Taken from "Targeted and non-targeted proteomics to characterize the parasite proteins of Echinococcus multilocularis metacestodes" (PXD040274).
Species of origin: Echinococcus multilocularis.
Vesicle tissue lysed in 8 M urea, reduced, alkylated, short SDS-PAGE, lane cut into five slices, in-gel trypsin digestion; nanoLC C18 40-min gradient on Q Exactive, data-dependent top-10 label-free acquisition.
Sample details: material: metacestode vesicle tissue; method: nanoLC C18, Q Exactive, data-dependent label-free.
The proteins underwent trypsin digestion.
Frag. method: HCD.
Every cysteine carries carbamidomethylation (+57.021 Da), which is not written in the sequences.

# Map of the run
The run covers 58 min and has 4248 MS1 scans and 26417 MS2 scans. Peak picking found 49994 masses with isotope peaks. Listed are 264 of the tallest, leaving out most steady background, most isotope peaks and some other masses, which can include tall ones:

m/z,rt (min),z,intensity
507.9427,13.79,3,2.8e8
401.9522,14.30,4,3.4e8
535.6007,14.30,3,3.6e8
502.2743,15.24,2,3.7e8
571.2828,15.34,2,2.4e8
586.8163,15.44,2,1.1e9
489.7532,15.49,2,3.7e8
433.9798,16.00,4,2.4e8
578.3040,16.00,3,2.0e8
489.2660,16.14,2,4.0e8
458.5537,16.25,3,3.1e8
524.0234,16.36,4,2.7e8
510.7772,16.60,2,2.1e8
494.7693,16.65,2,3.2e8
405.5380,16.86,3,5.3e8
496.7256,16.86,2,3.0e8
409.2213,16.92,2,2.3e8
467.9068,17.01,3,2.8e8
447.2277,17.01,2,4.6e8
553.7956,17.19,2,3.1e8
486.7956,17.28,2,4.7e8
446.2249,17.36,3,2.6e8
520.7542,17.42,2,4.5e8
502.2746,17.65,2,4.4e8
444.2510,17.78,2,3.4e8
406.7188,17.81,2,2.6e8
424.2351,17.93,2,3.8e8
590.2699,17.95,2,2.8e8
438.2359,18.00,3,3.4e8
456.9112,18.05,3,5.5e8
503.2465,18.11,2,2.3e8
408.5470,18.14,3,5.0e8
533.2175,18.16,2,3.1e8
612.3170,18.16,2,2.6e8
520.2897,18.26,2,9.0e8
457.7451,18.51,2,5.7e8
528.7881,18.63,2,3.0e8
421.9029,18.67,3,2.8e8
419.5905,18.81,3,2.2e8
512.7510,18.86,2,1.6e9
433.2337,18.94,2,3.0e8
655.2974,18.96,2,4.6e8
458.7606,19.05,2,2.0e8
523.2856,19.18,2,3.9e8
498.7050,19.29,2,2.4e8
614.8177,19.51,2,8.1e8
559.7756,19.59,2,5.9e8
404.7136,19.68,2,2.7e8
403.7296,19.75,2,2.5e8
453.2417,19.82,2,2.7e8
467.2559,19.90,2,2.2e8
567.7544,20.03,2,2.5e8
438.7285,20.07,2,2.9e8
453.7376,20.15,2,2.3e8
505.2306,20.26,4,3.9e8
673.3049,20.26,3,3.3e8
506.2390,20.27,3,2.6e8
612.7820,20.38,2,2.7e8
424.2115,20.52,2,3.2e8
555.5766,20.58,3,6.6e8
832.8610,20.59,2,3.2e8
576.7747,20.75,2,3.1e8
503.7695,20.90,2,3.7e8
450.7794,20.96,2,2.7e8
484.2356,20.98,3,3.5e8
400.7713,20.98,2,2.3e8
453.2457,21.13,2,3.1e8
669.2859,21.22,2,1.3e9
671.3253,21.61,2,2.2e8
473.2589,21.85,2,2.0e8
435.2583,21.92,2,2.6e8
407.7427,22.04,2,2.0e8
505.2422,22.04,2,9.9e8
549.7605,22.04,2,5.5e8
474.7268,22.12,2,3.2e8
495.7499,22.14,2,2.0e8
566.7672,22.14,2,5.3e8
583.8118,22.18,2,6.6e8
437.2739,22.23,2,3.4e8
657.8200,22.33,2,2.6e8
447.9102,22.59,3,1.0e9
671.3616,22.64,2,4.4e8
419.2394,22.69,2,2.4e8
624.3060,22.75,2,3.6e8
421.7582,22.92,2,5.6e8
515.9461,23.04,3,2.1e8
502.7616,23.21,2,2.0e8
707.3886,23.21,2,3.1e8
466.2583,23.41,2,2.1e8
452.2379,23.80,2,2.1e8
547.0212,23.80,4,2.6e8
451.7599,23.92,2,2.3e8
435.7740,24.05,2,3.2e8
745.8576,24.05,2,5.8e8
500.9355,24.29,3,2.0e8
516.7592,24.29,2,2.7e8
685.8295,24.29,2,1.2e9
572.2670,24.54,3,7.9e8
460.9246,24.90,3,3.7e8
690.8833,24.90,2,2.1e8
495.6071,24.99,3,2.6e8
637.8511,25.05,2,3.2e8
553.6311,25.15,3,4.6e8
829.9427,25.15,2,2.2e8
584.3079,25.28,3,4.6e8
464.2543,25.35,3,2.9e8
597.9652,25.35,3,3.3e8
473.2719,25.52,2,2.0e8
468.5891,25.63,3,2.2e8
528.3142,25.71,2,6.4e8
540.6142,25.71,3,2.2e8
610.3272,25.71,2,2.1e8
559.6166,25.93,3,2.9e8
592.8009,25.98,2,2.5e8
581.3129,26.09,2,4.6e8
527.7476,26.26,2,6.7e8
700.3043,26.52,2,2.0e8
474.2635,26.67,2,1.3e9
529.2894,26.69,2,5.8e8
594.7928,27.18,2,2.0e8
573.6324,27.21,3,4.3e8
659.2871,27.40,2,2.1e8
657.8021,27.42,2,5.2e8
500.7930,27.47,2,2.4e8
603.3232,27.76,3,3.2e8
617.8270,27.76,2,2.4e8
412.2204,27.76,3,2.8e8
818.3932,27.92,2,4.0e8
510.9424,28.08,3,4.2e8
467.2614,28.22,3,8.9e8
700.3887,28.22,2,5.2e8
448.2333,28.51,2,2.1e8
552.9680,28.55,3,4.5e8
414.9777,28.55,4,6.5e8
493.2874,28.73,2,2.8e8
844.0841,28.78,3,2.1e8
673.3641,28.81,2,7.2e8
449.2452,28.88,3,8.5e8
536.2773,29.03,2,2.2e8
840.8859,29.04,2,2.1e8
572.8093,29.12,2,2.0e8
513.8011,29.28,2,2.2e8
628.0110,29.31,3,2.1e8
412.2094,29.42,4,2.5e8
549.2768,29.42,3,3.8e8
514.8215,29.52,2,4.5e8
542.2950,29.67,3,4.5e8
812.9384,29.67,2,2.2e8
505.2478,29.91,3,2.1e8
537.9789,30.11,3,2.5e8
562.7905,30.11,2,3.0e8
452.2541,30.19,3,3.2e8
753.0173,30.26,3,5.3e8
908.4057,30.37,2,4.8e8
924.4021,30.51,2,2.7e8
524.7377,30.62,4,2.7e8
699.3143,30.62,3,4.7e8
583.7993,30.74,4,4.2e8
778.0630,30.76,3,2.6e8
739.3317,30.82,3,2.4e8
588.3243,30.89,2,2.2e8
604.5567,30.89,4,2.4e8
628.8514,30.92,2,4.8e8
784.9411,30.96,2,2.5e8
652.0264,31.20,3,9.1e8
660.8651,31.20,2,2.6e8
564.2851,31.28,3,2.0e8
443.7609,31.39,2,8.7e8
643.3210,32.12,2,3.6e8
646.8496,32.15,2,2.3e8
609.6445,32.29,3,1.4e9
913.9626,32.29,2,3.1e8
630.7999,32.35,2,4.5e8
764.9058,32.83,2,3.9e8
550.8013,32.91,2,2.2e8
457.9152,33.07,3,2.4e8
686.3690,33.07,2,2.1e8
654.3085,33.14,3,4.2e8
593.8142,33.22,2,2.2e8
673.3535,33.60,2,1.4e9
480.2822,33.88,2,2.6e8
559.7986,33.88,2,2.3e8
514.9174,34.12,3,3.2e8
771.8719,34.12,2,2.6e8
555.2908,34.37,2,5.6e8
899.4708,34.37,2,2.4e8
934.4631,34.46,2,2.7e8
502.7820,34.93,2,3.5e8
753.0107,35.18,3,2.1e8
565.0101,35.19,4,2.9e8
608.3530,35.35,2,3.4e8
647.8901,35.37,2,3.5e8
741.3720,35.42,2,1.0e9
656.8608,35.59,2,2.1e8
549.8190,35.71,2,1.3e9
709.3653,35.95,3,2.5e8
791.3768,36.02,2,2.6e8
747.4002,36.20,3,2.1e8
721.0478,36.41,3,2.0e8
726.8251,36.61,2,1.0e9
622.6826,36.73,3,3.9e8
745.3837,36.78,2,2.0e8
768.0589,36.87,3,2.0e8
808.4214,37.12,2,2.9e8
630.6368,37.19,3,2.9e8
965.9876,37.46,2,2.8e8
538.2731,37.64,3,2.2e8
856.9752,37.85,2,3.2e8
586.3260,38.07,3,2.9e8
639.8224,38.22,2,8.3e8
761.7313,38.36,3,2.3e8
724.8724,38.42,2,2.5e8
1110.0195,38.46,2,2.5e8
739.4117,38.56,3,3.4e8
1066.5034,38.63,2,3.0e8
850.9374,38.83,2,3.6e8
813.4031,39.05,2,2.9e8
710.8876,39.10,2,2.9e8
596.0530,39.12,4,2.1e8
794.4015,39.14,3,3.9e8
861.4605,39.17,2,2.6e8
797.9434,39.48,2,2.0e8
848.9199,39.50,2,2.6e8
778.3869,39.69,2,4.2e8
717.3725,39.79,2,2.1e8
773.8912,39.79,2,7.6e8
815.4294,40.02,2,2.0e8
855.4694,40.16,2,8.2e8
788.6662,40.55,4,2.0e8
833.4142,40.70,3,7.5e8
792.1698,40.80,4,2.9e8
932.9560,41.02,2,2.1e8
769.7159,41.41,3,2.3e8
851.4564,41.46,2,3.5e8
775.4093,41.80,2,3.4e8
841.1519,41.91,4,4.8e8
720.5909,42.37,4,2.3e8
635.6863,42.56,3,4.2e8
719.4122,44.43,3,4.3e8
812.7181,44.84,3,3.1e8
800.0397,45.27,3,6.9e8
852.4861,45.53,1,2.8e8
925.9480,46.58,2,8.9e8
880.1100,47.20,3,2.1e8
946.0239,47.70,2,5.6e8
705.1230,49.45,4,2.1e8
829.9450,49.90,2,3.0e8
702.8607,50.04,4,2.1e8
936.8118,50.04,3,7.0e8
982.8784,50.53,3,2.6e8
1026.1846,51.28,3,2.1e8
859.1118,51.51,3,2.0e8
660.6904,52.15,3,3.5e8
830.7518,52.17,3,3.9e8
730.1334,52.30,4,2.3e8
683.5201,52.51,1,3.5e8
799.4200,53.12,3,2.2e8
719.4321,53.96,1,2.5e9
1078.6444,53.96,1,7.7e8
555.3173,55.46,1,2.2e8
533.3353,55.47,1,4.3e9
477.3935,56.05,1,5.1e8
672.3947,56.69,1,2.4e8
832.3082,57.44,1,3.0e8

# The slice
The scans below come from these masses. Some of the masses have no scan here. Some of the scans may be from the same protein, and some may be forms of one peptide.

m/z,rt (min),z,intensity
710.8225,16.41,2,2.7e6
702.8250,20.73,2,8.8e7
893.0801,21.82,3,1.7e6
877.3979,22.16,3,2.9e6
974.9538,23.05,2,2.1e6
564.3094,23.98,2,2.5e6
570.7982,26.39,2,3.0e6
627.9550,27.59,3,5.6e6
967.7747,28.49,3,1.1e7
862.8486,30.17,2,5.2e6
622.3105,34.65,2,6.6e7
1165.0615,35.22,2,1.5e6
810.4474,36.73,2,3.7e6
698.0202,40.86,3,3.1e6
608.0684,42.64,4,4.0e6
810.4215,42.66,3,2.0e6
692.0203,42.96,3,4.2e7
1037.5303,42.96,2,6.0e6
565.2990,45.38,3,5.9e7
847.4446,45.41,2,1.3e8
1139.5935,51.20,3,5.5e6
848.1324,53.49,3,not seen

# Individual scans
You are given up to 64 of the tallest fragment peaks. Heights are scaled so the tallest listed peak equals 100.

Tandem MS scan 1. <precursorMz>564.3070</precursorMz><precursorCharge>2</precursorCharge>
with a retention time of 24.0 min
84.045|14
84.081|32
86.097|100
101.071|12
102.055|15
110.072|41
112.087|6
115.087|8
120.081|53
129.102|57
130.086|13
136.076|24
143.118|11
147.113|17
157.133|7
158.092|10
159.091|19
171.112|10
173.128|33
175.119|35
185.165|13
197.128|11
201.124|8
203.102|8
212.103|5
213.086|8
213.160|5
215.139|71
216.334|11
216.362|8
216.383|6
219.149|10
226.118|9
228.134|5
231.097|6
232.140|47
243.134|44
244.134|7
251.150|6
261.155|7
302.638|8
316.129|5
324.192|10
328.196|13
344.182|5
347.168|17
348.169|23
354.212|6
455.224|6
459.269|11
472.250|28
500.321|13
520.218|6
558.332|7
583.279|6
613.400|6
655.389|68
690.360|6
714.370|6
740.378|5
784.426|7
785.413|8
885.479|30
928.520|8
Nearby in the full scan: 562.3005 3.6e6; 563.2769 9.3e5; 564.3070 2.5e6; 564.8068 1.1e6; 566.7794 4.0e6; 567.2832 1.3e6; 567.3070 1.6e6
Potential peptides:
#1 LETEPVNLGR - almost certain, 99%
Protein: non-specific serine/threonine protein kinase (EmuJ_000922600, A0A068YH84)
Identified fragments: 175.119 y1 +R | 232.140 y2 +G | 459.269 y4 +NL | 558.332 y5 +V | 655.389 y6 +P | 328.196 y6^2 | 784.426 y7 +E | 885.479 y8 +T | 243.134 b2 +LE | 344.182 b3 +T | 158.092 y1-17 | 215.139 a2 | 84.045 immonium E-18 | 86.097 immonium L/I | 102.055 immonium E | 112.087 immonium R-17

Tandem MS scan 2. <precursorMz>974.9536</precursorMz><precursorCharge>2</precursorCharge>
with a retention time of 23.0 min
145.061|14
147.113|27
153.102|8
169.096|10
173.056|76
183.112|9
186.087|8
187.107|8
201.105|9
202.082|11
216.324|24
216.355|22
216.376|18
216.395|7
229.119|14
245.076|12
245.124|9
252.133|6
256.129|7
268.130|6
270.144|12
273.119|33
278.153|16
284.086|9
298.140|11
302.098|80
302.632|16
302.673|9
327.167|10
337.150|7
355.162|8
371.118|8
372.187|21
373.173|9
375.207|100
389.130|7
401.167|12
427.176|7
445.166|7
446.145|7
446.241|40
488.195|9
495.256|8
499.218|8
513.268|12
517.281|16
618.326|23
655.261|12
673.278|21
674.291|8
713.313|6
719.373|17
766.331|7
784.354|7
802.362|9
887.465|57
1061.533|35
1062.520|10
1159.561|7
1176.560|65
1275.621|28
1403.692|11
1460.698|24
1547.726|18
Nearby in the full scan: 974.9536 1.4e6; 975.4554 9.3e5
Potential peptides:
#1 GDEVSGGAVDSSPATTAAPMK as its M+1 isotope - almost certain, 99%
Protein: Zinc finger MYM type protein 3 (EmuJ_000173200, A0A087VZQ0)
Identified fragments: 147.113 y1 +K | 278.153 y2 +M | 375.207 y3 +P | 446.241 y4 +A | 517.281 y5 +A | 618.326 y6 +T | 719.373 y7 +T | 887.465 y9 +PA | 1061.533 y11 +SS | 1176.560 y12 +D | 1275.621 y13 +V | 1403.692 y15 +GA | 1460.698 y16 +G | 1547.726 y17 +S | 173.056 b2 +GD | 302.098 b3 +E | 401.167 b4 +V | 488.195 b5 +S | 673.278 b8 +GGA | 284.086 b3-18 | 655.261 b8-18 | 145.061 a2 | 373.173 a4 | 169.096 internal-PA | 186.087 internal-GGA | 187.107 internal-VS | 202.082 internal-SGG | 229.119 internal-EV | 245.076 internal-DE | 252.133 internal-PAT-18 | 256.129 internal-SPA | 270.144 internal-PAT | 273.119 internal-SGGA | 513.268 internal-PATTAA

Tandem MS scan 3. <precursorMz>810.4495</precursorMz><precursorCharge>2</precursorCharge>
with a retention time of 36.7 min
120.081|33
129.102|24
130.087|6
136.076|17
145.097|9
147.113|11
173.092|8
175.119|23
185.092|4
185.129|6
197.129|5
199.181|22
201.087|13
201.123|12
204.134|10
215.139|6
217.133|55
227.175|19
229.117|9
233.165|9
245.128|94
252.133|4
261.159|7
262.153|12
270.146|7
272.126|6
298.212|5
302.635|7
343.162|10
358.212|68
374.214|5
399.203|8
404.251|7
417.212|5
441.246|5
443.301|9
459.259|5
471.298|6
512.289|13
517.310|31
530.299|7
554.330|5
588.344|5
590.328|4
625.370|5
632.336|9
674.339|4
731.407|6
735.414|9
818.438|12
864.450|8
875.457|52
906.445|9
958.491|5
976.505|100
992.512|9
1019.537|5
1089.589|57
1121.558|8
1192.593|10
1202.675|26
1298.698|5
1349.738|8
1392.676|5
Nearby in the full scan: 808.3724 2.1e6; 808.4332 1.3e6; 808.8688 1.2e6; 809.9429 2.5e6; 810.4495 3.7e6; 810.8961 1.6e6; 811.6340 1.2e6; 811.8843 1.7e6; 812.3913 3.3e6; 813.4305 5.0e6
Potential peptides:
#1 TAPFLITGSVDQTIR as its M+1 isotope - almost certain, 99%
Protein: Platelet activating factor acetylhydrolase (EmuJ_000956700, A0A068YHT4)
Identified fragments: 175.119 y1 +R | 517.310 y4 +QTI | 632.336 y5 +D | 731.407 y6 +V | 818.438 y7 +S | 875.457 y8 +G | 976.505 y9 +T | 1089.589 y10 +I | 1202.675 y11 +L | 1349.738 y12 +F | 173.092 b2 +TA | 270.146 b3 +P | 417.212 b4 +F | 530.299 b5 +L | 958.491 y9-18 | 252.133 b3-18 | 399.203 b4-18 | 512.289 b5-18 | 625.370 b6-18 | 145.097 a2 | 197.129 internal-IT-18 | 199.181 internal-LI-28 | 215.139 internal-IT | 217.133 internal-PF-28 | 227.175 internal-LI | 233.165 internal-FL-28 | 245.128 internal-PF | 261.159 internal-FL | 343.162 internal-VDQ | 358.212 internal-PFL | 471.298 internal-PFLI | 120.081 immonium F

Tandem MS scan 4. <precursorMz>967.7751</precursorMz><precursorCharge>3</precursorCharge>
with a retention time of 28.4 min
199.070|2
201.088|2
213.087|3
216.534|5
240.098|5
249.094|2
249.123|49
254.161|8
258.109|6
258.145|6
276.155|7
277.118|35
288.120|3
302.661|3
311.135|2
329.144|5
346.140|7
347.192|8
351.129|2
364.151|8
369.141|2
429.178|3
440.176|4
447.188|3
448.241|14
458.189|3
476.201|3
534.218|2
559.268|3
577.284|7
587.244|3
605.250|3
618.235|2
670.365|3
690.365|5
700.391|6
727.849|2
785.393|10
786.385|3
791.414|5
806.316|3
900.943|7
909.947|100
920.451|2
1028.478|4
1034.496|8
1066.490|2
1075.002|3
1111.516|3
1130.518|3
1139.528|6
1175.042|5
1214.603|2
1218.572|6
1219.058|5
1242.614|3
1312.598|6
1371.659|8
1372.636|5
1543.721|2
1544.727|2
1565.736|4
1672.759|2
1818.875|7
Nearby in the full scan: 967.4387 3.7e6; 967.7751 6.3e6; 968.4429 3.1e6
Potential peptides: unidentified
Seems to contain ions of: FESTSAEQSDPRPTAFDNETLETAEK, 3+, precursor 967.44. Ions: 276.155 y2 | 277.118 b2 | 347.192 y3 | 364.151 b3 | 448.241 y4 | 577.284 y5 | 690.365 y6 | 791.414 y7 | 920.451 y8 | 1034.496 y9 | 1565.736 y14 | 1818.875 y16

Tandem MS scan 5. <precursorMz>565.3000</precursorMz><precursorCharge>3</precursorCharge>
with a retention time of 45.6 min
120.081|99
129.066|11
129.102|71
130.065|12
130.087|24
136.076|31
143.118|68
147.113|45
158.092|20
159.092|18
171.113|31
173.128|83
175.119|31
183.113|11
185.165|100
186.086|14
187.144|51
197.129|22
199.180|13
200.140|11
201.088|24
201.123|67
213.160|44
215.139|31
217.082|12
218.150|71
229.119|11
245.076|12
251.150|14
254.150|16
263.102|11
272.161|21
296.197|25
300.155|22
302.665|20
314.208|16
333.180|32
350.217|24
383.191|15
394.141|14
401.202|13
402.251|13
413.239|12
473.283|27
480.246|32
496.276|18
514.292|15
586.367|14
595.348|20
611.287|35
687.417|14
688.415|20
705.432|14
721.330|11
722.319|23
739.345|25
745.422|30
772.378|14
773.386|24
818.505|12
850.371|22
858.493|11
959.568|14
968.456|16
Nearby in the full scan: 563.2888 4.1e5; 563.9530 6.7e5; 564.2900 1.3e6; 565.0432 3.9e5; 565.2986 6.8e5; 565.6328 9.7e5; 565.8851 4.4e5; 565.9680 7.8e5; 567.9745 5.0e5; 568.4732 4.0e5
Potential peptides:
#1 VLTVAELTQQMFDAK - almost certain, 99%
Protein: Tubulin beta-1 chain (TUB-1, Q9NFZ7)
Identified fragments: 147.113 y1 +K | 218.150 y2 +A | 333.180 y3 +D | 480.246 y4 +F | 611.287 y5 +M | 739.345 y6 +Q | 968.456 y8 +TQ | 213.160 b2 +VL | 314.208 b3 +T | 129.102 y1-18 | 130.087 y1-17 | 200.140 y2-18 | 201.123 y2-17 | 721.330 y6-18 | 722.319 y6-17 | 850.371 y7-17 | 296.197 b3-18 | 595.348 b6-18 | 185.165 a2 | 143.118 internal-VA-28 | 171.113 internal-VA | 187.144 internal-LT-28 | 197.129 internal-LT-18 | 201.088 internal-AE | 215.139 internal-LT | 254.150 internal-TVA-18 | 263.102 internal-FD | 272.161 internal-TVA | 300.155 internal-VAE | 394.141 internal-MFD | 401.202 internal-TVAE | 413.239 internal-VAEL | 120.081 immonium F

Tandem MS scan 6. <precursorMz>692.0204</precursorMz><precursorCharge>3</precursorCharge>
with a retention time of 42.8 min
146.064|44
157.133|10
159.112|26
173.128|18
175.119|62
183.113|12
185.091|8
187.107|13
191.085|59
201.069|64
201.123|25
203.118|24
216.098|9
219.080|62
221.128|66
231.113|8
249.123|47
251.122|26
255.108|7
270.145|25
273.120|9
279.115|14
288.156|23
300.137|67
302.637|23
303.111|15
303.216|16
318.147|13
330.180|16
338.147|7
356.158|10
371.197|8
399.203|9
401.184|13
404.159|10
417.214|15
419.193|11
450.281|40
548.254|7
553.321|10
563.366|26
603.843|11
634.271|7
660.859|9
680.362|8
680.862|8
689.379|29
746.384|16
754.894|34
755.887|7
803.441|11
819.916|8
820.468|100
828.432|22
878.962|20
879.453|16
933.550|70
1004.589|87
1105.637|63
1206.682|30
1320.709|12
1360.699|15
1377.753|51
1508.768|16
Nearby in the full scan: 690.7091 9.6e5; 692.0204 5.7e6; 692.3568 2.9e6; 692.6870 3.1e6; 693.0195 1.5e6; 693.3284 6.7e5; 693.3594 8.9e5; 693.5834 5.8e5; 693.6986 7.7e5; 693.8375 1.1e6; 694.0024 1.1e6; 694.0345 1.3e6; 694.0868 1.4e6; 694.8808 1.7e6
Potential peptides:
#1 MSVTFMGNTTAIQEIFKR - almost certain, 99%
Protein: Tubulin beta-1 chain (TUB-1, Q9NFZ7)
Identified fragments: 175.119 y1 +R | 303.216 y2 +K | 450.281 y3 +F | 563.366 y4 +I | 820.468 y6 +QE | 933.550 y7 +I | 1004.589 y8 +A | 1105.637 y9 +T | 553.321 y9^2 | 1206.682 y10 +T | 603.843 y10^2 | 660.859 y11^2 +N | 1377.753 y12 +G | 689.379 y12^2 | 754.894 y13^2 +M | 828.432 y14^2 +F | 878.962 y15^2 +T | 219.080 b2 +MS | 318.147 b3 +V | 419.193 b4 +T | 803.441 y6-17 | 680.862 y12-17^2 | 746.384 y13-17^2 | 819.916 y14-17^2 | 201.069 b2-18 | 300.137 b3-18 | 401.184 b4-18 | 548.254 b5-18 | 191.085 a2 | 159.112 internal-SV-28 | 173.128 internal-VT-28 | 183.113 internal-VT-18 | 187.107 internal-SV | 201.123 internal-VT | 216.098 internal-NT | 221.128 internal-TF-28 | 231.113 internal-TF-18 | 249.123 internal-TF | 251.122 internal-FM-28 | 255.108 internal-GNT-18 | 270.145 internal-SVT-18 | 273.120 internal-GNT | 279.115 internal-FM | 288.156 internal-SVT | 303.111 internal-MGN | 404.159 internal-MGNT

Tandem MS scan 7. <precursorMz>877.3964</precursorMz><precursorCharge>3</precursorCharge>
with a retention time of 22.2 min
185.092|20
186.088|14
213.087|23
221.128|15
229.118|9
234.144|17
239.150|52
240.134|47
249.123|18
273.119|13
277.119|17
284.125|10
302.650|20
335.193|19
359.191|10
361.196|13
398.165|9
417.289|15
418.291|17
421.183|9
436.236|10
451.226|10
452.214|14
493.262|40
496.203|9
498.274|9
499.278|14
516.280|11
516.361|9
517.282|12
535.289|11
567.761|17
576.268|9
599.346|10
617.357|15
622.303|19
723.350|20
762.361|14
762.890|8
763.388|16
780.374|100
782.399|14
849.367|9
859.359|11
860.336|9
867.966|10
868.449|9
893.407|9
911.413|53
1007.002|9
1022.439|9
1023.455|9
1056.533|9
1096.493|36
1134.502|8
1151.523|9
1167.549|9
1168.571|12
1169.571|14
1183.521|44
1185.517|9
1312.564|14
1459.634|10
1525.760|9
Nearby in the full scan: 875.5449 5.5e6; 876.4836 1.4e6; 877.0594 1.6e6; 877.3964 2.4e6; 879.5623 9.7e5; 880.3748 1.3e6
Potential peptides:
#1 QKPDPDANTTTFESGQMGTEGTTSK as its M+2 isotope - almost certain, 98%
Protein: Zinc finger MYM type protein 3 (EmuJ_000173200, A0A087VZQ0)
Identified fragments: 234.144 y2 +SK | 335.193 y3 +T | 436.236 y4 +T | 493.262 y5 +G | 622.303 y6 +E | 723.350 y7 +T | 780.374 y8 +G | 911.413 y9 +M | 1096.493 y11 +GQ | 1183.521 y12 +S | 1312.564 y13 +E | 1459.634 y14 +F | 302.650 y6-18^2 | 762.361 y8-18 | 893.407 y9-18 | 1022.439 y10-17 | 239.150 b2-18 | 240.134 b2-17 | 451.226 b4-18 | 452.214 b4-17 | 849.367 b8-17 | 1151.523 b11-18 | 576.268 b11-18^2 | 185.092 internal-PD-28 | 186.088 internal-AN | 213.087 internal-PD | 221.128 internal-TF-28 | 249.123 internal-TF | 273.119 internal-SGQ | 277.119 internal-FE | 284.125 internal-PDA | 398.165 internal-PDAN | 496.203 internal-PDPDA

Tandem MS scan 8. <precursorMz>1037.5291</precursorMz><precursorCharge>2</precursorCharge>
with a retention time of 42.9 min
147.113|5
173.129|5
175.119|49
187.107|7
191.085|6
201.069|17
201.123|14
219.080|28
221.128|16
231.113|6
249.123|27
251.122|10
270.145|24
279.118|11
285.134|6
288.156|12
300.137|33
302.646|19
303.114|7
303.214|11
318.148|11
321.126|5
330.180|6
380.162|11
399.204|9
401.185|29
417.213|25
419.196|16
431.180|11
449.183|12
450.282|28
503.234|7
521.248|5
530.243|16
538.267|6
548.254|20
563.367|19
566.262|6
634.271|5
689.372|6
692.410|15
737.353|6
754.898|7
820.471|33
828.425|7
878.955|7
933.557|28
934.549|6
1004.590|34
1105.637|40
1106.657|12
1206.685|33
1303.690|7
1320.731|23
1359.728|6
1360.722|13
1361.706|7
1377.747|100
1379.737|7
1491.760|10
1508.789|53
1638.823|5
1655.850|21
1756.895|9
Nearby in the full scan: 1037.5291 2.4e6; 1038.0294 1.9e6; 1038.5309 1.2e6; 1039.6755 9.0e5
Same neutral mass as scan 6, at another charge and at about the same time. The peaks in common include scan 6's y8, y9, y10, y12, y12^2, y13^2, y14^2 and y15^2.
Potential peptides:
#1 MSVTFMGNTTAIQEIFKR - almost certain, 99%
Protein: Tubulin beta-1 chain (TUB-1, Q9NFZ7)
Identified fragments: 175.119 y1 +R | 303.214 y2 +K | 450.282 y3 +F | 563.367 y4 +I | 692.410 y5 +E | 820.471 y6 +Q | 933.557 y7 +I | 1004.590 y8 +A | 1105.637 y9 +T | 1206.685 y10 +T | 1320.731 y11 +N | 1377.747 y12 +G | 689.372 y12^2 | 1508.789 y13 +M | 754.898 y13^2 | 1655.850 y14 +F | 828.425 y14^2 | 1756.895 y15 +T | 878.955 y15^2 | 219.080 b2 +MS | 318.148 b3 +V | 419.196 b4 +T | 566.262 b5 +F | 1303.690 y11-17 | 1359.728 y12-18 | 1360.722 y12-17 | 1491.760 y13-17 | 1638.823 y14-17 | 201.069 b2-18 | 300.137 b3-18 | 401.185 b4-18 | 548.254 b5-18 | 191.085 a2 | 538.267 a5 | 173.129 internal-VT-28 | 187.107 internal-SV | 201.123 internal-VT | 221.128 internal-TF-28 | 231.113 internal-TF-18 | 249.123 internal-TF | 251.122 internal-FM-28 | 270.145 internal-SVT-18 | 279.118 internal-FM | 288.156 internal-SVT | 303.114 internal-MGN | 380.162 internal-TFM

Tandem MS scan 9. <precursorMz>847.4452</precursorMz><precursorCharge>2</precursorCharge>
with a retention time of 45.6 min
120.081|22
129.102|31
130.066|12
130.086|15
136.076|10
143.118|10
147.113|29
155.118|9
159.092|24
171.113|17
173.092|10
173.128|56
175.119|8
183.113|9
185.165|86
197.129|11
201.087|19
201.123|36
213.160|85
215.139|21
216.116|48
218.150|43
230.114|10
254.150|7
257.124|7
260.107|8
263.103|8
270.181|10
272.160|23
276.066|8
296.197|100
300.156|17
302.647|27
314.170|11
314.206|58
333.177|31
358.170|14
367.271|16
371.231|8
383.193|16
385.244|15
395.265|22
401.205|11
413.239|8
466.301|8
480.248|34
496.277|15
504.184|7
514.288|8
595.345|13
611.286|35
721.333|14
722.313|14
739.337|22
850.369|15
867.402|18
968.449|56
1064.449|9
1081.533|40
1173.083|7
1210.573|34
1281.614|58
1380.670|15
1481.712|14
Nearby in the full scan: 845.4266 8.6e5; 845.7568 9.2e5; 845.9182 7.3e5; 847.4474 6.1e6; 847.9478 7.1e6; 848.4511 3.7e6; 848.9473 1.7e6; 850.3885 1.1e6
The same neutral mass as scan 5, in a different charge state and at about the same time. The peaks in common include scan 5's b3, y1, y2, y3, y4, y5, y6 and y8.
Potential peptides:
#1 VLTVAELTQQMFDAK - almost certain, 99%
Protein: Tubulin beta-1 chain (TUB-1, Q9NFZ7)
Identified fragments: 147.113 y1 +K | 218.150 y2 +A | 333.177 y3 +D | 480.248 y4 +F | 611.286 y5 +M | 739.337 y6 +Q | 867.402 y7 +Q | 968.449 y8 +T | 1081.533 y9 +L | 1210.573 y10 +E | 1281.614 y11 +A | 1380.670 y12 +V | 213.160 b2 +VL | 314.206 b3 +T | 129.102 y1-18 | 130.086 y1-17 | 201.123 y2-17 | 721.333 y6-18 | 722.313 y6-17 | 850.369 y7-17 | 296.197 b3-18 | 395.265 b4-18 | 466.301 b5-18 | 595.345 b6-18 | 185.165 a2 | 143.118 internal-VA-28 | 171.113 internal-VA | 173.092 internal-AE-28 | 197.129 internal-LT-18 | 201.087 internal-AE | 215.139 internal-LT | 230.114 internal-TQ | 254.150 internal-TVA-18 | 257.124 internal-QQ | 260.107 internal-QM | 263.103 internal-FD | 272.160 internal-TVA | 300.156 internal-VAE | 314.170 internal-AEL | 358.170 internal-TQQ | 385.244 internal-LTVA | 401.205 internal-TVAE | 413.239 internal-VAEL | 120.081 immonium F

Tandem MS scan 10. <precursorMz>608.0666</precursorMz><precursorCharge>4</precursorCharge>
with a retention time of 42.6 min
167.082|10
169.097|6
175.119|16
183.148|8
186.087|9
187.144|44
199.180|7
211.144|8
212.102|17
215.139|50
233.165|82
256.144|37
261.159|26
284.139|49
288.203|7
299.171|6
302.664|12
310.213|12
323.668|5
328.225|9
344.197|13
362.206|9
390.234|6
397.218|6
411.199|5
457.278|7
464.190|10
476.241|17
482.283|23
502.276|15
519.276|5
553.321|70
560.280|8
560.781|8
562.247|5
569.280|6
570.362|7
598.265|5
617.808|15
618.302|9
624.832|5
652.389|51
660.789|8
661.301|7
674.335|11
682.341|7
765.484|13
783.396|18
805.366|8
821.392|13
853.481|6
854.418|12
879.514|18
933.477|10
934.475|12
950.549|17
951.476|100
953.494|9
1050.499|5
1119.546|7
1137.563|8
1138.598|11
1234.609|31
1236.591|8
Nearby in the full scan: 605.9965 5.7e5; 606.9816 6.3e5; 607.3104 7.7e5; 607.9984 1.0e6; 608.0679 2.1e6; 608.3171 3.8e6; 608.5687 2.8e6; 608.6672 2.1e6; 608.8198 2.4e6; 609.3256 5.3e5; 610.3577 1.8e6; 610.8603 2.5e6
Potential peptides:
#1 ASAPNDHPLFIQGMANLVAGHLR - highly likely, 90%
Protein: Ferrochelatase (EmuJ_000129100, A0A087VZ64)
Identified fragments: 175.119 y1 +R | 288.203 y2 +L | 482.283 y4 +GH | 553.321 y5 +A | 652.389 y6 +V | 879.514 y8 +NL | 950.549 y9 +A | 1050.499 b10 | 212.102 b3-18 | 299.171 internal-IQG | 464.190 internal-PNDH
Likely co-fragmented peptide: FLTLLPWPATYEKDK, 3+, precursor 608.00. Ions: 261.159 b2 | 362.206 b3 | 390.234 y3 | 519.276 y4 | 682.341 y5 | 951.476 y8 | 1137.563 y9 | 1234.609 y10

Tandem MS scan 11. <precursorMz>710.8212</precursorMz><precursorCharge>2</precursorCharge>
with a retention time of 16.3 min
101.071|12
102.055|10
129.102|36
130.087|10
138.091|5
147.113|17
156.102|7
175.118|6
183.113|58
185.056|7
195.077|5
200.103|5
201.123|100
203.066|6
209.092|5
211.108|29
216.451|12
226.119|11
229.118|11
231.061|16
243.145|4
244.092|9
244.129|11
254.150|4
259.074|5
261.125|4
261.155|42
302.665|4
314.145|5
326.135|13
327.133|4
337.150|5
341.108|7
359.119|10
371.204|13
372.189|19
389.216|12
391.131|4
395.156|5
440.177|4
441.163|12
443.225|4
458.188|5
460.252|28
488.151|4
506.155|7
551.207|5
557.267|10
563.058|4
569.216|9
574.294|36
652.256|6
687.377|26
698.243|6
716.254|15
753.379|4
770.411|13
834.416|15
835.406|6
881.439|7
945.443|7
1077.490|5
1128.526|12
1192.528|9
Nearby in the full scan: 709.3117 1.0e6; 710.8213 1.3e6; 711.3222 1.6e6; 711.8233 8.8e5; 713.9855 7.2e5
Potential peptides:
#1 EVDDQM[Oxidation]LNAQNK - almost certain, 99%
Protein: Tubulin beta-1 chain (TUB-1, Q9NFZ7)
Identified fragments: 147.113 y1 +K | 261.155 y2 +N | 389.216 y3 +Q | 460.252 y4 +A | 574.294 y5 +N | 687.377 y6 +L | 834.416 y7 +M[Oxidation] | 1077.490 y9 +DQ | 1192.528 y10 +D | 229.118 b2 +EV | 129.102 y1-18 | 130.087 y1-17 | 243.145 y2-18 | 244.129 y2-17 | 371.204 y3-18 | 372.189 y3-17 | 443.225 y4-17 | 557.267 y5-17 | 770.411 y7-64 | 945.443 y8-17 | 1128.526 y10-64 | 211.108 b2-18 | 326.135 b3-18 | 441.163 b4-18 | 569.216 b5-18 | 716.254 b6-18 | 102.055 a1 | 201.123 a2 | 200.103 internal-AQ | 203.066 internal-DD-28 | 231.061 internal-DD | 244.092 internal-DQ | 261.125 internal-M[Oxidation]L | 314.145 internal-NAQ | 359.119 internal-DDQ | 458.188 internal-VDDQ | 506.155 internal-DDQM[Oxidation] | 101.071 immonium Q

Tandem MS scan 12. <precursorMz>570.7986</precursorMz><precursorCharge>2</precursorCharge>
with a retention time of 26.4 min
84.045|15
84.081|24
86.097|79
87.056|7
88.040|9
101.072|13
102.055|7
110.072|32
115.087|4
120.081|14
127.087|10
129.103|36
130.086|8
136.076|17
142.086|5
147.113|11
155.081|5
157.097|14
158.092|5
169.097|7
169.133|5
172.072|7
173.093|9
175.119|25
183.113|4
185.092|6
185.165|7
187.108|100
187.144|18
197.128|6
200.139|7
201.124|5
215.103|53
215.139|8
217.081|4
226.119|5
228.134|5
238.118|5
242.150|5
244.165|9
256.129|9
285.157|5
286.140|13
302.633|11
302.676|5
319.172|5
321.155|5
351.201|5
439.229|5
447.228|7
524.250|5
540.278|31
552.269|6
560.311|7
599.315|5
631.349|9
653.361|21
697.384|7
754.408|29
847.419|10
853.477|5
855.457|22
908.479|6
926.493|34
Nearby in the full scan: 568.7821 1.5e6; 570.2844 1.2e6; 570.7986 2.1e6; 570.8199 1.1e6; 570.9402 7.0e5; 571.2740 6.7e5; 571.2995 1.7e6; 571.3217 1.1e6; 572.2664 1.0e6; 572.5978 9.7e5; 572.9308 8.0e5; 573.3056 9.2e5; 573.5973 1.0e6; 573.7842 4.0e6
Potential peptides:
#1 DVATTITTYR - almost certain, 99%
Protein: Ferrochelatase (EmuJ_000129100, A0A087VZ64)
Identified fragments: 175.119 y1 +R | 439.229 y3 +TY | 540.278 y4 +T | 653.361 y5 +I | 754.408 y6 +T | 855.457 y7 +T | 926.493 y8 +A | 215.103 b2 +DV | 286.140 b3 +A | 158.092 y1-17 | 321.155 y2-17 | 908.479 y8-18 | 88.040 a1 | 187.108 a2 | 155.081 internal-AT-18 | 173.093 internal-AT | 187.144 internal-TI-28 | 197.128 internal-TI-18 | 215.139 internal-TI | 86.097 immonium L/I | 136.076 immonium Y

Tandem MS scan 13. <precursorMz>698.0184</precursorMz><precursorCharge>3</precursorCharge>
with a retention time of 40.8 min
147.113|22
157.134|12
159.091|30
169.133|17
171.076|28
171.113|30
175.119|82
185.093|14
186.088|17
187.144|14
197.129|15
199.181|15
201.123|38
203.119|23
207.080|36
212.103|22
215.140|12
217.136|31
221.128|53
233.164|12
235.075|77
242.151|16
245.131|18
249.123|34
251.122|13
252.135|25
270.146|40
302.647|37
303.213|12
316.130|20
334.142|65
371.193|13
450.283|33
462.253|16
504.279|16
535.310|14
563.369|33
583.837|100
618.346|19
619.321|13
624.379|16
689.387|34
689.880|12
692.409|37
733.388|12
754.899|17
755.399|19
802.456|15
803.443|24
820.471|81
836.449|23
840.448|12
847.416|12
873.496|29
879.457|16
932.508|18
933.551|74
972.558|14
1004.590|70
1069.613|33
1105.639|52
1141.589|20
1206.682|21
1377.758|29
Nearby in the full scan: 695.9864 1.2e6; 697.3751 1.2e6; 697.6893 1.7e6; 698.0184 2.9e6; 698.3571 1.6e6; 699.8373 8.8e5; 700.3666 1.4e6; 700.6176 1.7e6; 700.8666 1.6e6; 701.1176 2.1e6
Potential peptides:
#1 M[Oxidation]SVTFMGNTTAIQEIFKR as its M+2 isotope - almost certain, 98%
Protein: Tubulin beta-1 chain (TUB-1, Q9NFZ7)
Identified fragments: 175.119 y1 +R | 303.213 y2 +K | 450.283 y3 +F | 563.369 y4 +I | 692.409 y5 +E | 820.471 y6 +Q | 933.551 y7 +I | 1004.590 y8 +A | 1105.639 y9 +T | 1206.682 y10 +T | 1377.758 y12 +GN | 754.899 y13^2 +M | 235.075 b2 +M[Oxidation]S | 334.142 b3 +V | 802.456 y6-18 | 803.443 y6-17 | 171.076 b2-64 | 270.146 b3-64 | 316.130 b3-18 | 371.193 b4-64 | 207.080 a2 | 201.123 internal-VT | 221.128 internal-TF-28 | 242.151 internal-IQ | 249.123 internal-TF | 755.399 y13^2 isotope

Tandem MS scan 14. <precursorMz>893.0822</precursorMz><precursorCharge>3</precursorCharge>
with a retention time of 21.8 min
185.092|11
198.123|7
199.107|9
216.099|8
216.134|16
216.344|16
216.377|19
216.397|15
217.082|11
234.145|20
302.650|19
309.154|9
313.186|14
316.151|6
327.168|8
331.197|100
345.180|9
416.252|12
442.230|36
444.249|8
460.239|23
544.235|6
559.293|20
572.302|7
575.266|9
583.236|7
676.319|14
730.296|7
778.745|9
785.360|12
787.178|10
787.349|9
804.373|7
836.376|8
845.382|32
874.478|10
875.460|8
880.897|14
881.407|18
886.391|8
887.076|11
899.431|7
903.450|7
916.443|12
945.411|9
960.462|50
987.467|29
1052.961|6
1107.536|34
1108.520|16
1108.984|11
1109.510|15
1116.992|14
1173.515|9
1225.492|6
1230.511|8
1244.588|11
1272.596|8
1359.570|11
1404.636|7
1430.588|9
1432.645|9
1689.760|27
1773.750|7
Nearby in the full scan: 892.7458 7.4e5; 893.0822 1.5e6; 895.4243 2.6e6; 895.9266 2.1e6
Potential peptides:
#1 KSEVGANTEAPSTCHFGVQTDEPSK as its M+1 isotope - almost certain, 99%
Protein: Zinc finger MYM type protein 3 (EmuJ_000173200, A0A087VZQ0)
Identified fragments: 234.145 y2 +SK | 331.197 y3 +P | 460.239 y4 +E | 575.266 y5 +D | 676.319 y6 +T | 804.373 y7 +Q | 903.450 y8 +V | 960.462 y9 +G | 1107.536 y10 +F | 1244.588 y11 +H | 1404.636 y12 +C | 1689.760 y15 +PST | 845.382 y15^2 | 880.897 y16^2 +A | 945.411 y17^2 +E | 1052.961 y19^2 +NT | 1116.992 y21^2 +GA | 216.134 b2 +KS | 345.180 b3 +E | 444.249 b4 +V | 572.302 b6 +GA | 916.443 b9 +NTE | 987.467 b10 +A | 1272.596 b13 +PST | 1432.645 b14 +C | 785.360 b15^2 +H | 1108.984 b21^2 | 1173.515 b22^2 +E | 313.186 y3-18 | 442.230 y4-18 | 787.349 y7-17 | 836.376 y15-18^2 | 198.123 b2-18 | 199.107 b2-17 | 327.168 b3-18 | 416.252 a4 | 887.076 parent-17^3 | 185.092 internal-PS | 216.099 internal-NT | 217.082 internal-SE | 316.151 internal-SEV | 730.296 internal-PSTCHF

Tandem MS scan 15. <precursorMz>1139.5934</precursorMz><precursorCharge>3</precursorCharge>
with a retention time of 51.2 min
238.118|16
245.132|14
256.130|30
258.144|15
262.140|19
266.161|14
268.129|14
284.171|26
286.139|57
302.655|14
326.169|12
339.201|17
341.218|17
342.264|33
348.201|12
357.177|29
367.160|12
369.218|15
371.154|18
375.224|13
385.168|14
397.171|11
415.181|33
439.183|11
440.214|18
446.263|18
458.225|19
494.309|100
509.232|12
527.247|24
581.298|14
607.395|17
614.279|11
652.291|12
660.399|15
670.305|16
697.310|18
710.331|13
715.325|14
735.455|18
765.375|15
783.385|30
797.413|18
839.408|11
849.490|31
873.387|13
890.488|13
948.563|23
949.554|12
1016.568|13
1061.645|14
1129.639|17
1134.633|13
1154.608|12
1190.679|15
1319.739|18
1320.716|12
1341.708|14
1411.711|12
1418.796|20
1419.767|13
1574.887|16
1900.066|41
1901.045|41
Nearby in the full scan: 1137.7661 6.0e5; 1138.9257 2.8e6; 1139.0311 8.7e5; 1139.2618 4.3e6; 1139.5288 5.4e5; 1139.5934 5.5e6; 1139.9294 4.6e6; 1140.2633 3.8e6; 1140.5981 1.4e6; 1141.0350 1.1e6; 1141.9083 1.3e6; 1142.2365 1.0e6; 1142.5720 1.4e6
Potential peptides: none found

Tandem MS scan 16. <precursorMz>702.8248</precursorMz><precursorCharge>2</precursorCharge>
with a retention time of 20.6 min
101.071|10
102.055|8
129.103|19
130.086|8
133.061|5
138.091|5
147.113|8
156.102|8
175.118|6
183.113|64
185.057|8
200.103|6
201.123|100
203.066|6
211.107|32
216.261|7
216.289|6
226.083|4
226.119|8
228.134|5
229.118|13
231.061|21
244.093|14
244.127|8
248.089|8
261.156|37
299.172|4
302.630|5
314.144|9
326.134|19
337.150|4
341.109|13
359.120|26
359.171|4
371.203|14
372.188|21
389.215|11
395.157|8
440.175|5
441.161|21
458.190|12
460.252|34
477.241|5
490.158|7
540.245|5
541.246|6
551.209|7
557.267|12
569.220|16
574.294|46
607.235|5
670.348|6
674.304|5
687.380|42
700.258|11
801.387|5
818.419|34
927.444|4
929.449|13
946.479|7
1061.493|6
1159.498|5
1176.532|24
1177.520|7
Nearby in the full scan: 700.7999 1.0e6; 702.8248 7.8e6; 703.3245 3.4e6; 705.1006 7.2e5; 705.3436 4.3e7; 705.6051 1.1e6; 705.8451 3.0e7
Compared with scan 11, this peptide measures about 15.99 Da lighter. The peaks in common include scan 11's b2, y1, y2, y3, y4, y5 and y6. Moved by the same mass: that scan's y7 to 818.419, y10 to 1176.532.
Potential peptides:
#1 EVDDQMLNAQNK - almost certain, 99%
Protein: Tubulin beta-1 chain (TUB-1, Q9NFZ7)
Identified fragments: 147.113 y1 +K | 261.156 y2 +N | 389.215 y3 +Q | 460.252 y4 +A | 574.294 y5 +N | 687.380 y6 +L | 818.419 y7 +M | 946.479 y8 +Q | 1176.532 y10 +DD | 229.118 b2 +EV | 129.103 y1-18 | 130.086 y1-17 | 244.127 y2-17 | 371.203 y3-18 | 372.188 y3-17 | 557.267 y5-17 | 670.348 y6-17 | 801.387 y7-17 | 929.449 y8-17 | 1159.498 y10-17 | 211.107 b2-18 | 326.134 b3-18 | 441.161 b4-18 | 569.220 b5-18 | 700.258 b6-18 | 102.055 a1 | 201.123 a2 | 200.103 internal-AQ | 203.066 internal-DD-28 | 228.134 internal-LN | 231.061 internal-DD | 244.093 internal-DQ | 299.172 internal-LNA | 314.144 internal-NAQ | 359.120 internal-DDQ | 458.190 internal-VDDQ | 490.158 internal-DDQM | 101.071 immonium Q

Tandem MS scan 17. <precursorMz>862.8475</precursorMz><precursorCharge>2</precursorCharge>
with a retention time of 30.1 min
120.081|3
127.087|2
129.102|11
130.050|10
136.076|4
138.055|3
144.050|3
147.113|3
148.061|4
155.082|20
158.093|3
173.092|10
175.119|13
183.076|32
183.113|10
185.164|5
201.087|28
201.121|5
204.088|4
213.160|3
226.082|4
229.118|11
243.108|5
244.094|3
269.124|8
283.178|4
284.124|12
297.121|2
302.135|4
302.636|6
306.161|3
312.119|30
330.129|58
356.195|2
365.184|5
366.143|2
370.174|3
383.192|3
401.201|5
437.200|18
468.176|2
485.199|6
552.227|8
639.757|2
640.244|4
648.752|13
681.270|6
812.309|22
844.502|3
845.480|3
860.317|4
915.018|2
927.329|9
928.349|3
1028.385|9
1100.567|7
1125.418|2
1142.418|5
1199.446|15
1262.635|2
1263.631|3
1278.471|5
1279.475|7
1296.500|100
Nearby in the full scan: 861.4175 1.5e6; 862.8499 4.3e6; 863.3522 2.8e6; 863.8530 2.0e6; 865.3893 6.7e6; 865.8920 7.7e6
Potential peptides:
#1 EAEVPGNTDMEDMMR - almost certain, 99%
Protein: Tetraspanin (B6VFH8)
Identified fragments: 175.119 y1 +R | 306.161 y2 +M | 437.200 y3 +M | 552.227 y4 +D | 681.270 y5 +E | 812.309 y6 +M | 927.329 y7 +D | 1028.385 y8 +T | 1142.418 y9 +N | 1199.446 y10 +G | 1296.500 y11 +P | 648.752 y11^2 | 201.087 b2 +EA | 330.129 b3 +E | 158.093 y1-17 | 1279.475 y11-17 | 640.244 y11-17^2 | 183.076 b2-18 | 312.119 b3-18 | 173.092 a2 | 302.135 a3 | 127.087 internal-PG-28 | 155.082 internal-PG | 229.118 internal-EV | 269.124 internal-PGN | 370.174 internal-PGNT | 383.192 internal-EVPG | 485.199 internal-PGNTD

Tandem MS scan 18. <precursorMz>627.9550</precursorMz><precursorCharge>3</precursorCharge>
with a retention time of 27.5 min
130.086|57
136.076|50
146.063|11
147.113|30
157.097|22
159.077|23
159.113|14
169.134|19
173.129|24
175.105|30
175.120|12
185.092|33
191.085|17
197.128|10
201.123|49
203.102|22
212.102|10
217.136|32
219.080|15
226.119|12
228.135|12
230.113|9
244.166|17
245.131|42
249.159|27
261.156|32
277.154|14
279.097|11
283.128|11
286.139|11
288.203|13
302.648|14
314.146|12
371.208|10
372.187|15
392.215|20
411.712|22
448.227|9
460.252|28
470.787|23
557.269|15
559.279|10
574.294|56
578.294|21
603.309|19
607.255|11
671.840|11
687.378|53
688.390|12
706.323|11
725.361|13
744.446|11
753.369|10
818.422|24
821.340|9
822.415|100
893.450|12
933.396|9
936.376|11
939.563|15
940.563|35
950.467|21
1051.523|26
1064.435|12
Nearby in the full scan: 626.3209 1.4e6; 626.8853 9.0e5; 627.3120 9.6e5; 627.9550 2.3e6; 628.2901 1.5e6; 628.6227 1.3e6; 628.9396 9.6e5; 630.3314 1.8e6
Against scan 16, this peptide measures about 477.21 Da heavier. The peaks in common include that scan's y1, y2, y4, y5, y6 and y7. Shifted by that mass: scan 16's b2 to 706.323 (b6 here).
Potential peptides:
#1 MSMKEVDDQMLNAQNK - almost certain, 99%
Protein: Tubulin beta-1 chain (TUB-1, Q9NFZ7)
Identified fragments: 147.113 y1 +K | 261.156 y2 +N | 460.252 y4 +AQ | 574.294 y5 +N | 687.378 y6 +L | 818.422 y7 +M | 219.080 b2 +MS | 607.255 b5 +MKE | 706.323 b6 +V | 821.340 b7 +D | 936.376 b8 +D | 1064.435 b9 +Q | 130.086 y1-17 | 372.187 y3-17 | 557.269 y5-17 | 191.085 a2 | 314.146 internal-NAQ

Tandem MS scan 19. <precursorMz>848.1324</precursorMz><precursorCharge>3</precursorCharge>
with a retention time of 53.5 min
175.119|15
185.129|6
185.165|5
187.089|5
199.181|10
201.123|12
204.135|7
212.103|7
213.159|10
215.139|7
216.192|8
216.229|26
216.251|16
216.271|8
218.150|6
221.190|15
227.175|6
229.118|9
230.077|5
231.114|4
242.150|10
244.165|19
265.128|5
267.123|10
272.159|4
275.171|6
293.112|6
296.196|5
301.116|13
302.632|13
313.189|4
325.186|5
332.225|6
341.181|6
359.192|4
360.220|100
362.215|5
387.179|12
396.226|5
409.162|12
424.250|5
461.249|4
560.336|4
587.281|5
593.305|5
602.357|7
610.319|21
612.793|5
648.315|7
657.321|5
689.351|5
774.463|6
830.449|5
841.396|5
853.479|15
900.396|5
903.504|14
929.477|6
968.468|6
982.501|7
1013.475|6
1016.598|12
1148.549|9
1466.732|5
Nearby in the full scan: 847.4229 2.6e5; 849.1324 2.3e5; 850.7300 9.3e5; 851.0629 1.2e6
Potential peptides: no reliable match

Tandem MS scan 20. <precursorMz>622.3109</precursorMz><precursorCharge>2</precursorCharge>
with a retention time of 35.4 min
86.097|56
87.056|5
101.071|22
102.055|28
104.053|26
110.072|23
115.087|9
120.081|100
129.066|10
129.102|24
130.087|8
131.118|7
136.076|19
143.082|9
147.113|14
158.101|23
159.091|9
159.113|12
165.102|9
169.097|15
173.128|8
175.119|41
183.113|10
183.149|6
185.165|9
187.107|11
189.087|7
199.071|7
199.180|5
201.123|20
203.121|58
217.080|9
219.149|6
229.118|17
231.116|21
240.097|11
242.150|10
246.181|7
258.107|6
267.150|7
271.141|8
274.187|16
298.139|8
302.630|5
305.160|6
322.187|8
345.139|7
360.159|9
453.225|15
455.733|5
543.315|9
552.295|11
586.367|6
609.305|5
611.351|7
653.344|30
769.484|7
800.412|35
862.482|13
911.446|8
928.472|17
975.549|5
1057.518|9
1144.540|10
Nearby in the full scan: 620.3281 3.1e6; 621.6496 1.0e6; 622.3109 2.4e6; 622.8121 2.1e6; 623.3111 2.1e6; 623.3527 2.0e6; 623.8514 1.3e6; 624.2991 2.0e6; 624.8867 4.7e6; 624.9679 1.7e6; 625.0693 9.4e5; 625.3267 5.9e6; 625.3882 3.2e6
Potential peptides:
#1 VSEQFTVMFR - almost certain, 99%
Protein: Tubulin beta-1 chain (TUB-1, Q9NFZ7)
Identified fragments: 175.119 y1 +R | 322.187 y2 +F | 453.225 y3 +M | 552.295 y4 +V | 653.344 y5 +T | 800.412 y6 +F | 928.472 y7 +Q | 1057.518 y8 +E | 1144.540 y9 +S | 187.107 b2 +VS | 305.160 y2-17 | 911.446 y7-17 | 455.733 y7-18^2 | 169.097 b2-18 | 298.139 b3-18 | 159.113 a2 | 345.139 internal-SEQ | 101.071 immonium Q | 102.055 immonium E | 104.053 immonium M | 120.081 immonium F

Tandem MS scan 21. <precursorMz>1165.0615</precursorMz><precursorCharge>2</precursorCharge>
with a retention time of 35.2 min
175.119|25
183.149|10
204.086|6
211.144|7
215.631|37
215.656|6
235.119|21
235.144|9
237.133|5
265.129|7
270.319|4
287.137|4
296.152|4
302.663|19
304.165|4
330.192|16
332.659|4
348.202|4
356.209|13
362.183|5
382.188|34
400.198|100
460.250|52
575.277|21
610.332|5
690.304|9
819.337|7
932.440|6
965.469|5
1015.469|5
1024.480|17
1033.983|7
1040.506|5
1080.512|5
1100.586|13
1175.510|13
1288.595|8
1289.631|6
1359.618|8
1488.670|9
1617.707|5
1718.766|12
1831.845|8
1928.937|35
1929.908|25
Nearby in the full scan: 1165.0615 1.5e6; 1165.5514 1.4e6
Potential peptides:
#1 YVHPLTEEAINEIEDDGVER as its M+1 isotope - highly likely, 90%
Protein: Ferrochelatase (EmuJ_000129100, A0A087VZ64)
Identified fragments: 175.119 y1 +R | 304.165 y2 +E | 460.250 y4 +GV | 575.277 y5 +D | 690.304 y6 +D | 819.337 y7 +E | 932.440 y8 +I | 1175.510 y10 +NE | 1288.595 y11 +I | 1359.618 y12 +A | 1488.670 y13 +E | 1617.707 y14 +E | 1718.766 y15 +T | 1831.845 y16 +L | 1928.937 y17 +P | 400.198 b3 +YVH | 610.332 b5 +PL | 1040.506 b9 | 287.137 y2-17 | 1024.480 y18-18^2 | 382.188 b3-18 | 235.144 a2 | 183.149 internal-PL-28 | 211.144 internal-PL | 235.119 internal-HP | 237.133 internal-VH | 348.202 internal-HPL

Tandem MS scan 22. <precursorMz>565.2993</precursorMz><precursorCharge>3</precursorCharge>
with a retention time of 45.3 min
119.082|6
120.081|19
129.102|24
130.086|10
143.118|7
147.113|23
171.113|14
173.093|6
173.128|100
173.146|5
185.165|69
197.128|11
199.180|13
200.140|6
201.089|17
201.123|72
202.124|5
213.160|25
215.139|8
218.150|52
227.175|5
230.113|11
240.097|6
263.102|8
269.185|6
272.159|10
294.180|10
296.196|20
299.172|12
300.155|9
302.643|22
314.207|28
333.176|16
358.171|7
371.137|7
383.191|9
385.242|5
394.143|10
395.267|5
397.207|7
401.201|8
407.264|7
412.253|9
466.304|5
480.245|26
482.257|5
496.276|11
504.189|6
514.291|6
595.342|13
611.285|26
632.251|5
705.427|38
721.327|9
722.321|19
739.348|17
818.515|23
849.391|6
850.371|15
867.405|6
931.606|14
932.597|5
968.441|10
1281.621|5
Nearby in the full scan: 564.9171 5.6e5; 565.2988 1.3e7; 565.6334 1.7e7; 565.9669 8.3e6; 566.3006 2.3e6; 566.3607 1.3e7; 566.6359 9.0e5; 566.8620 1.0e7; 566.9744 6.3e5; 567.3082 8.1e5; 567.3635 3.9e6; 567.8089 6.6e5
Same neutral mass as scan 9, in a different charge state and at about the same time. The peaks in common include scan 9's y2, y3, y4, y5, y6, y7, y8 and y11.
Potential peptides:
#1 VLTVAELTQQMFDAK - almost certain, 99%
Protein: Tubulin beta-1 chain (TUB-1, Q9NFZ7)
Identified fragments: 147.113 y1 +K | 218.150 y2 +A | 333.176 y3 +D | 480.245 y4 +F | 611.285 y5 +M | 739.348 y6 +Q | 867.405 y7 +Q | 968.441 y8 +T | 1281.621 y11 +AEL | 213.160 b2 +VL | 314.207 b3 +T | 129.102 y1-18 | 130.086 y1-17 | 200.140 y2-18 | 201.123 y2-17 | 721.327 y6-18 | 722.321 y6-17 | 849.391 y7-18 | 850.371 y7-17 | 296.196 b3-18 | 395.267 b4-18 | 466.304 b5-18 | 595.342 b6-18 | 185.165 a2 | 143.118 internal-VA-28 | 171.113 internal-VA | 173.093 internal-AE-28 | 197.128 internal-LT-18 | 201.089 internal-AE | 215.139 internal-LT | 230.113 internal-TQ | 263.102 internal-FD | 272.159 internal-TVA | 300.155 internal-VAE | 358.171 internal-TQQ | 385.242 internal-LTVA | 394.143 internal-MFD | 401.201 internal-TVAE | 120.081 immonium F

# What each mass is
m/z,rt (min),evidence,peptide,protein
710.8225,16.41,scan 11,EVDDQM[Oxidation]LNAQNK,TUB-1
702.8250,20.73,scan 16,EVDDQMLNAQNK,TUB-1
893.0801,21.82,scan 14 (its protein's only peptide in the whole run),KSEVGANTEAPSTCHFGVQTDEPSK as its M+1 isotope,Zinc finger MYM type protein 3 (A0A087VZQ0) (rests on one peptide)
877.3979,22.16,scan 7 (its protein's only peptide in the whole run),QKPDPDANTTTFESGQMGTEGTTSK as its M+2 isotope,Zinc finger MYM type protein 3 (A0A087VZQ0) (rests on one peptide)
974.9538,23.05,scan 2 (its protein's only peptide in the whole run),GDEVSGGAVDSSPATTAAPMK as its M+1 isotope,Zinc finger MYM type protein 3 (A0A087VZQ0) (rests on one peptide)
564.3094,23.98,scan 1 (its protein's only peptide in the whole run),LETEPVNLGR,non-specific serine/threonine protein kinase (A0A068YH84) (rests on one peptide)
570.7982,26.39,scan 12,DVATTITTYR,Ferrochelatase (A0A087VZ64)
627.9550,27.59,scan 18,MSMKEVDDQMLNAQNK,TUB-1
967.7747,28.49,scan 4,no label,-
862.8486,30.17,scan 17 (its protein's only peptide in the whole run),EAEVPGNTDMEDMMR,Tetraspanin (B6VFH8) (rests on one peptide)
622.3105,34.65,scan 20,VSEQFTVMFR,TUB-1
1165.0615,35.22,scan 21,YVHPLTEEAINEIEDDGVER as its M+1 isotope,Ferrochelatase (A0A087VZ64)
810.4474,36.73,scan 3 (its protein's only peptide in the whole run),TAPFLITGSVDQTIR as its M+1 isotope,Platelet activating factor acetylhydrolase (A0A068YHT4) (rests on one peptide)
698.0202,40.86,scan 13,M[Oxidation]SVTFMGNTTAIQEIFKR as its M+2 isotope,TUB-1
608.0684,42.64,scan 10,ASAPNDHPLFIQGMANLVAGHLR,Ferrochelatase (A0A087VZ64)
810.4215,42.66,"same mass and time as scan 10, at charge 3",ASAPNDHPLFIQGMANLVAGHLR,Ferrochelatase (A0A087VZ64)
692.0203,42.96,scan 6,MSVTFMGNTTAIQEIFKR,TUB-1
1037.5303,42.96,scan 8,MSVTFMGNTTAIQEIFKR,TUB-1
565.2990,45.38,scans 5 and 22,VLTVAELTQQMFDAK,TUB-1
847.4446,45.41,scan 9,VLTVAELTQQMFDAK,TUB-1
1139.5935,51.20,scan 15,no label,-
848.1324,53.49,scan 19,no label,-

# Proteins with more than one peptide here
- Scans 2, 7 and 14: 3 peptides of Zinc finger MYM type protein 3 (EmuJ_000173200, A0A087VZQ0). These scans cover residues 319-343 and 410-455 of its 786 residues.
- Scans 5, 6, 8, 9, 11, 13, 16, 18, 20 and 22: 5 peptides of Tubulin beta-1 chain (TUB-1, Q9NFZ7). These scans cover residues 283-297, 321-336 and 363-390 of its 448 residues.
- Scans 10, 12 and 21: 3 peptides of Ferrochelatase (EmuJ_000129100, A0A087VZ64). These scans cover residues 65-84, 291-313 and 359-368 of its 371 residues.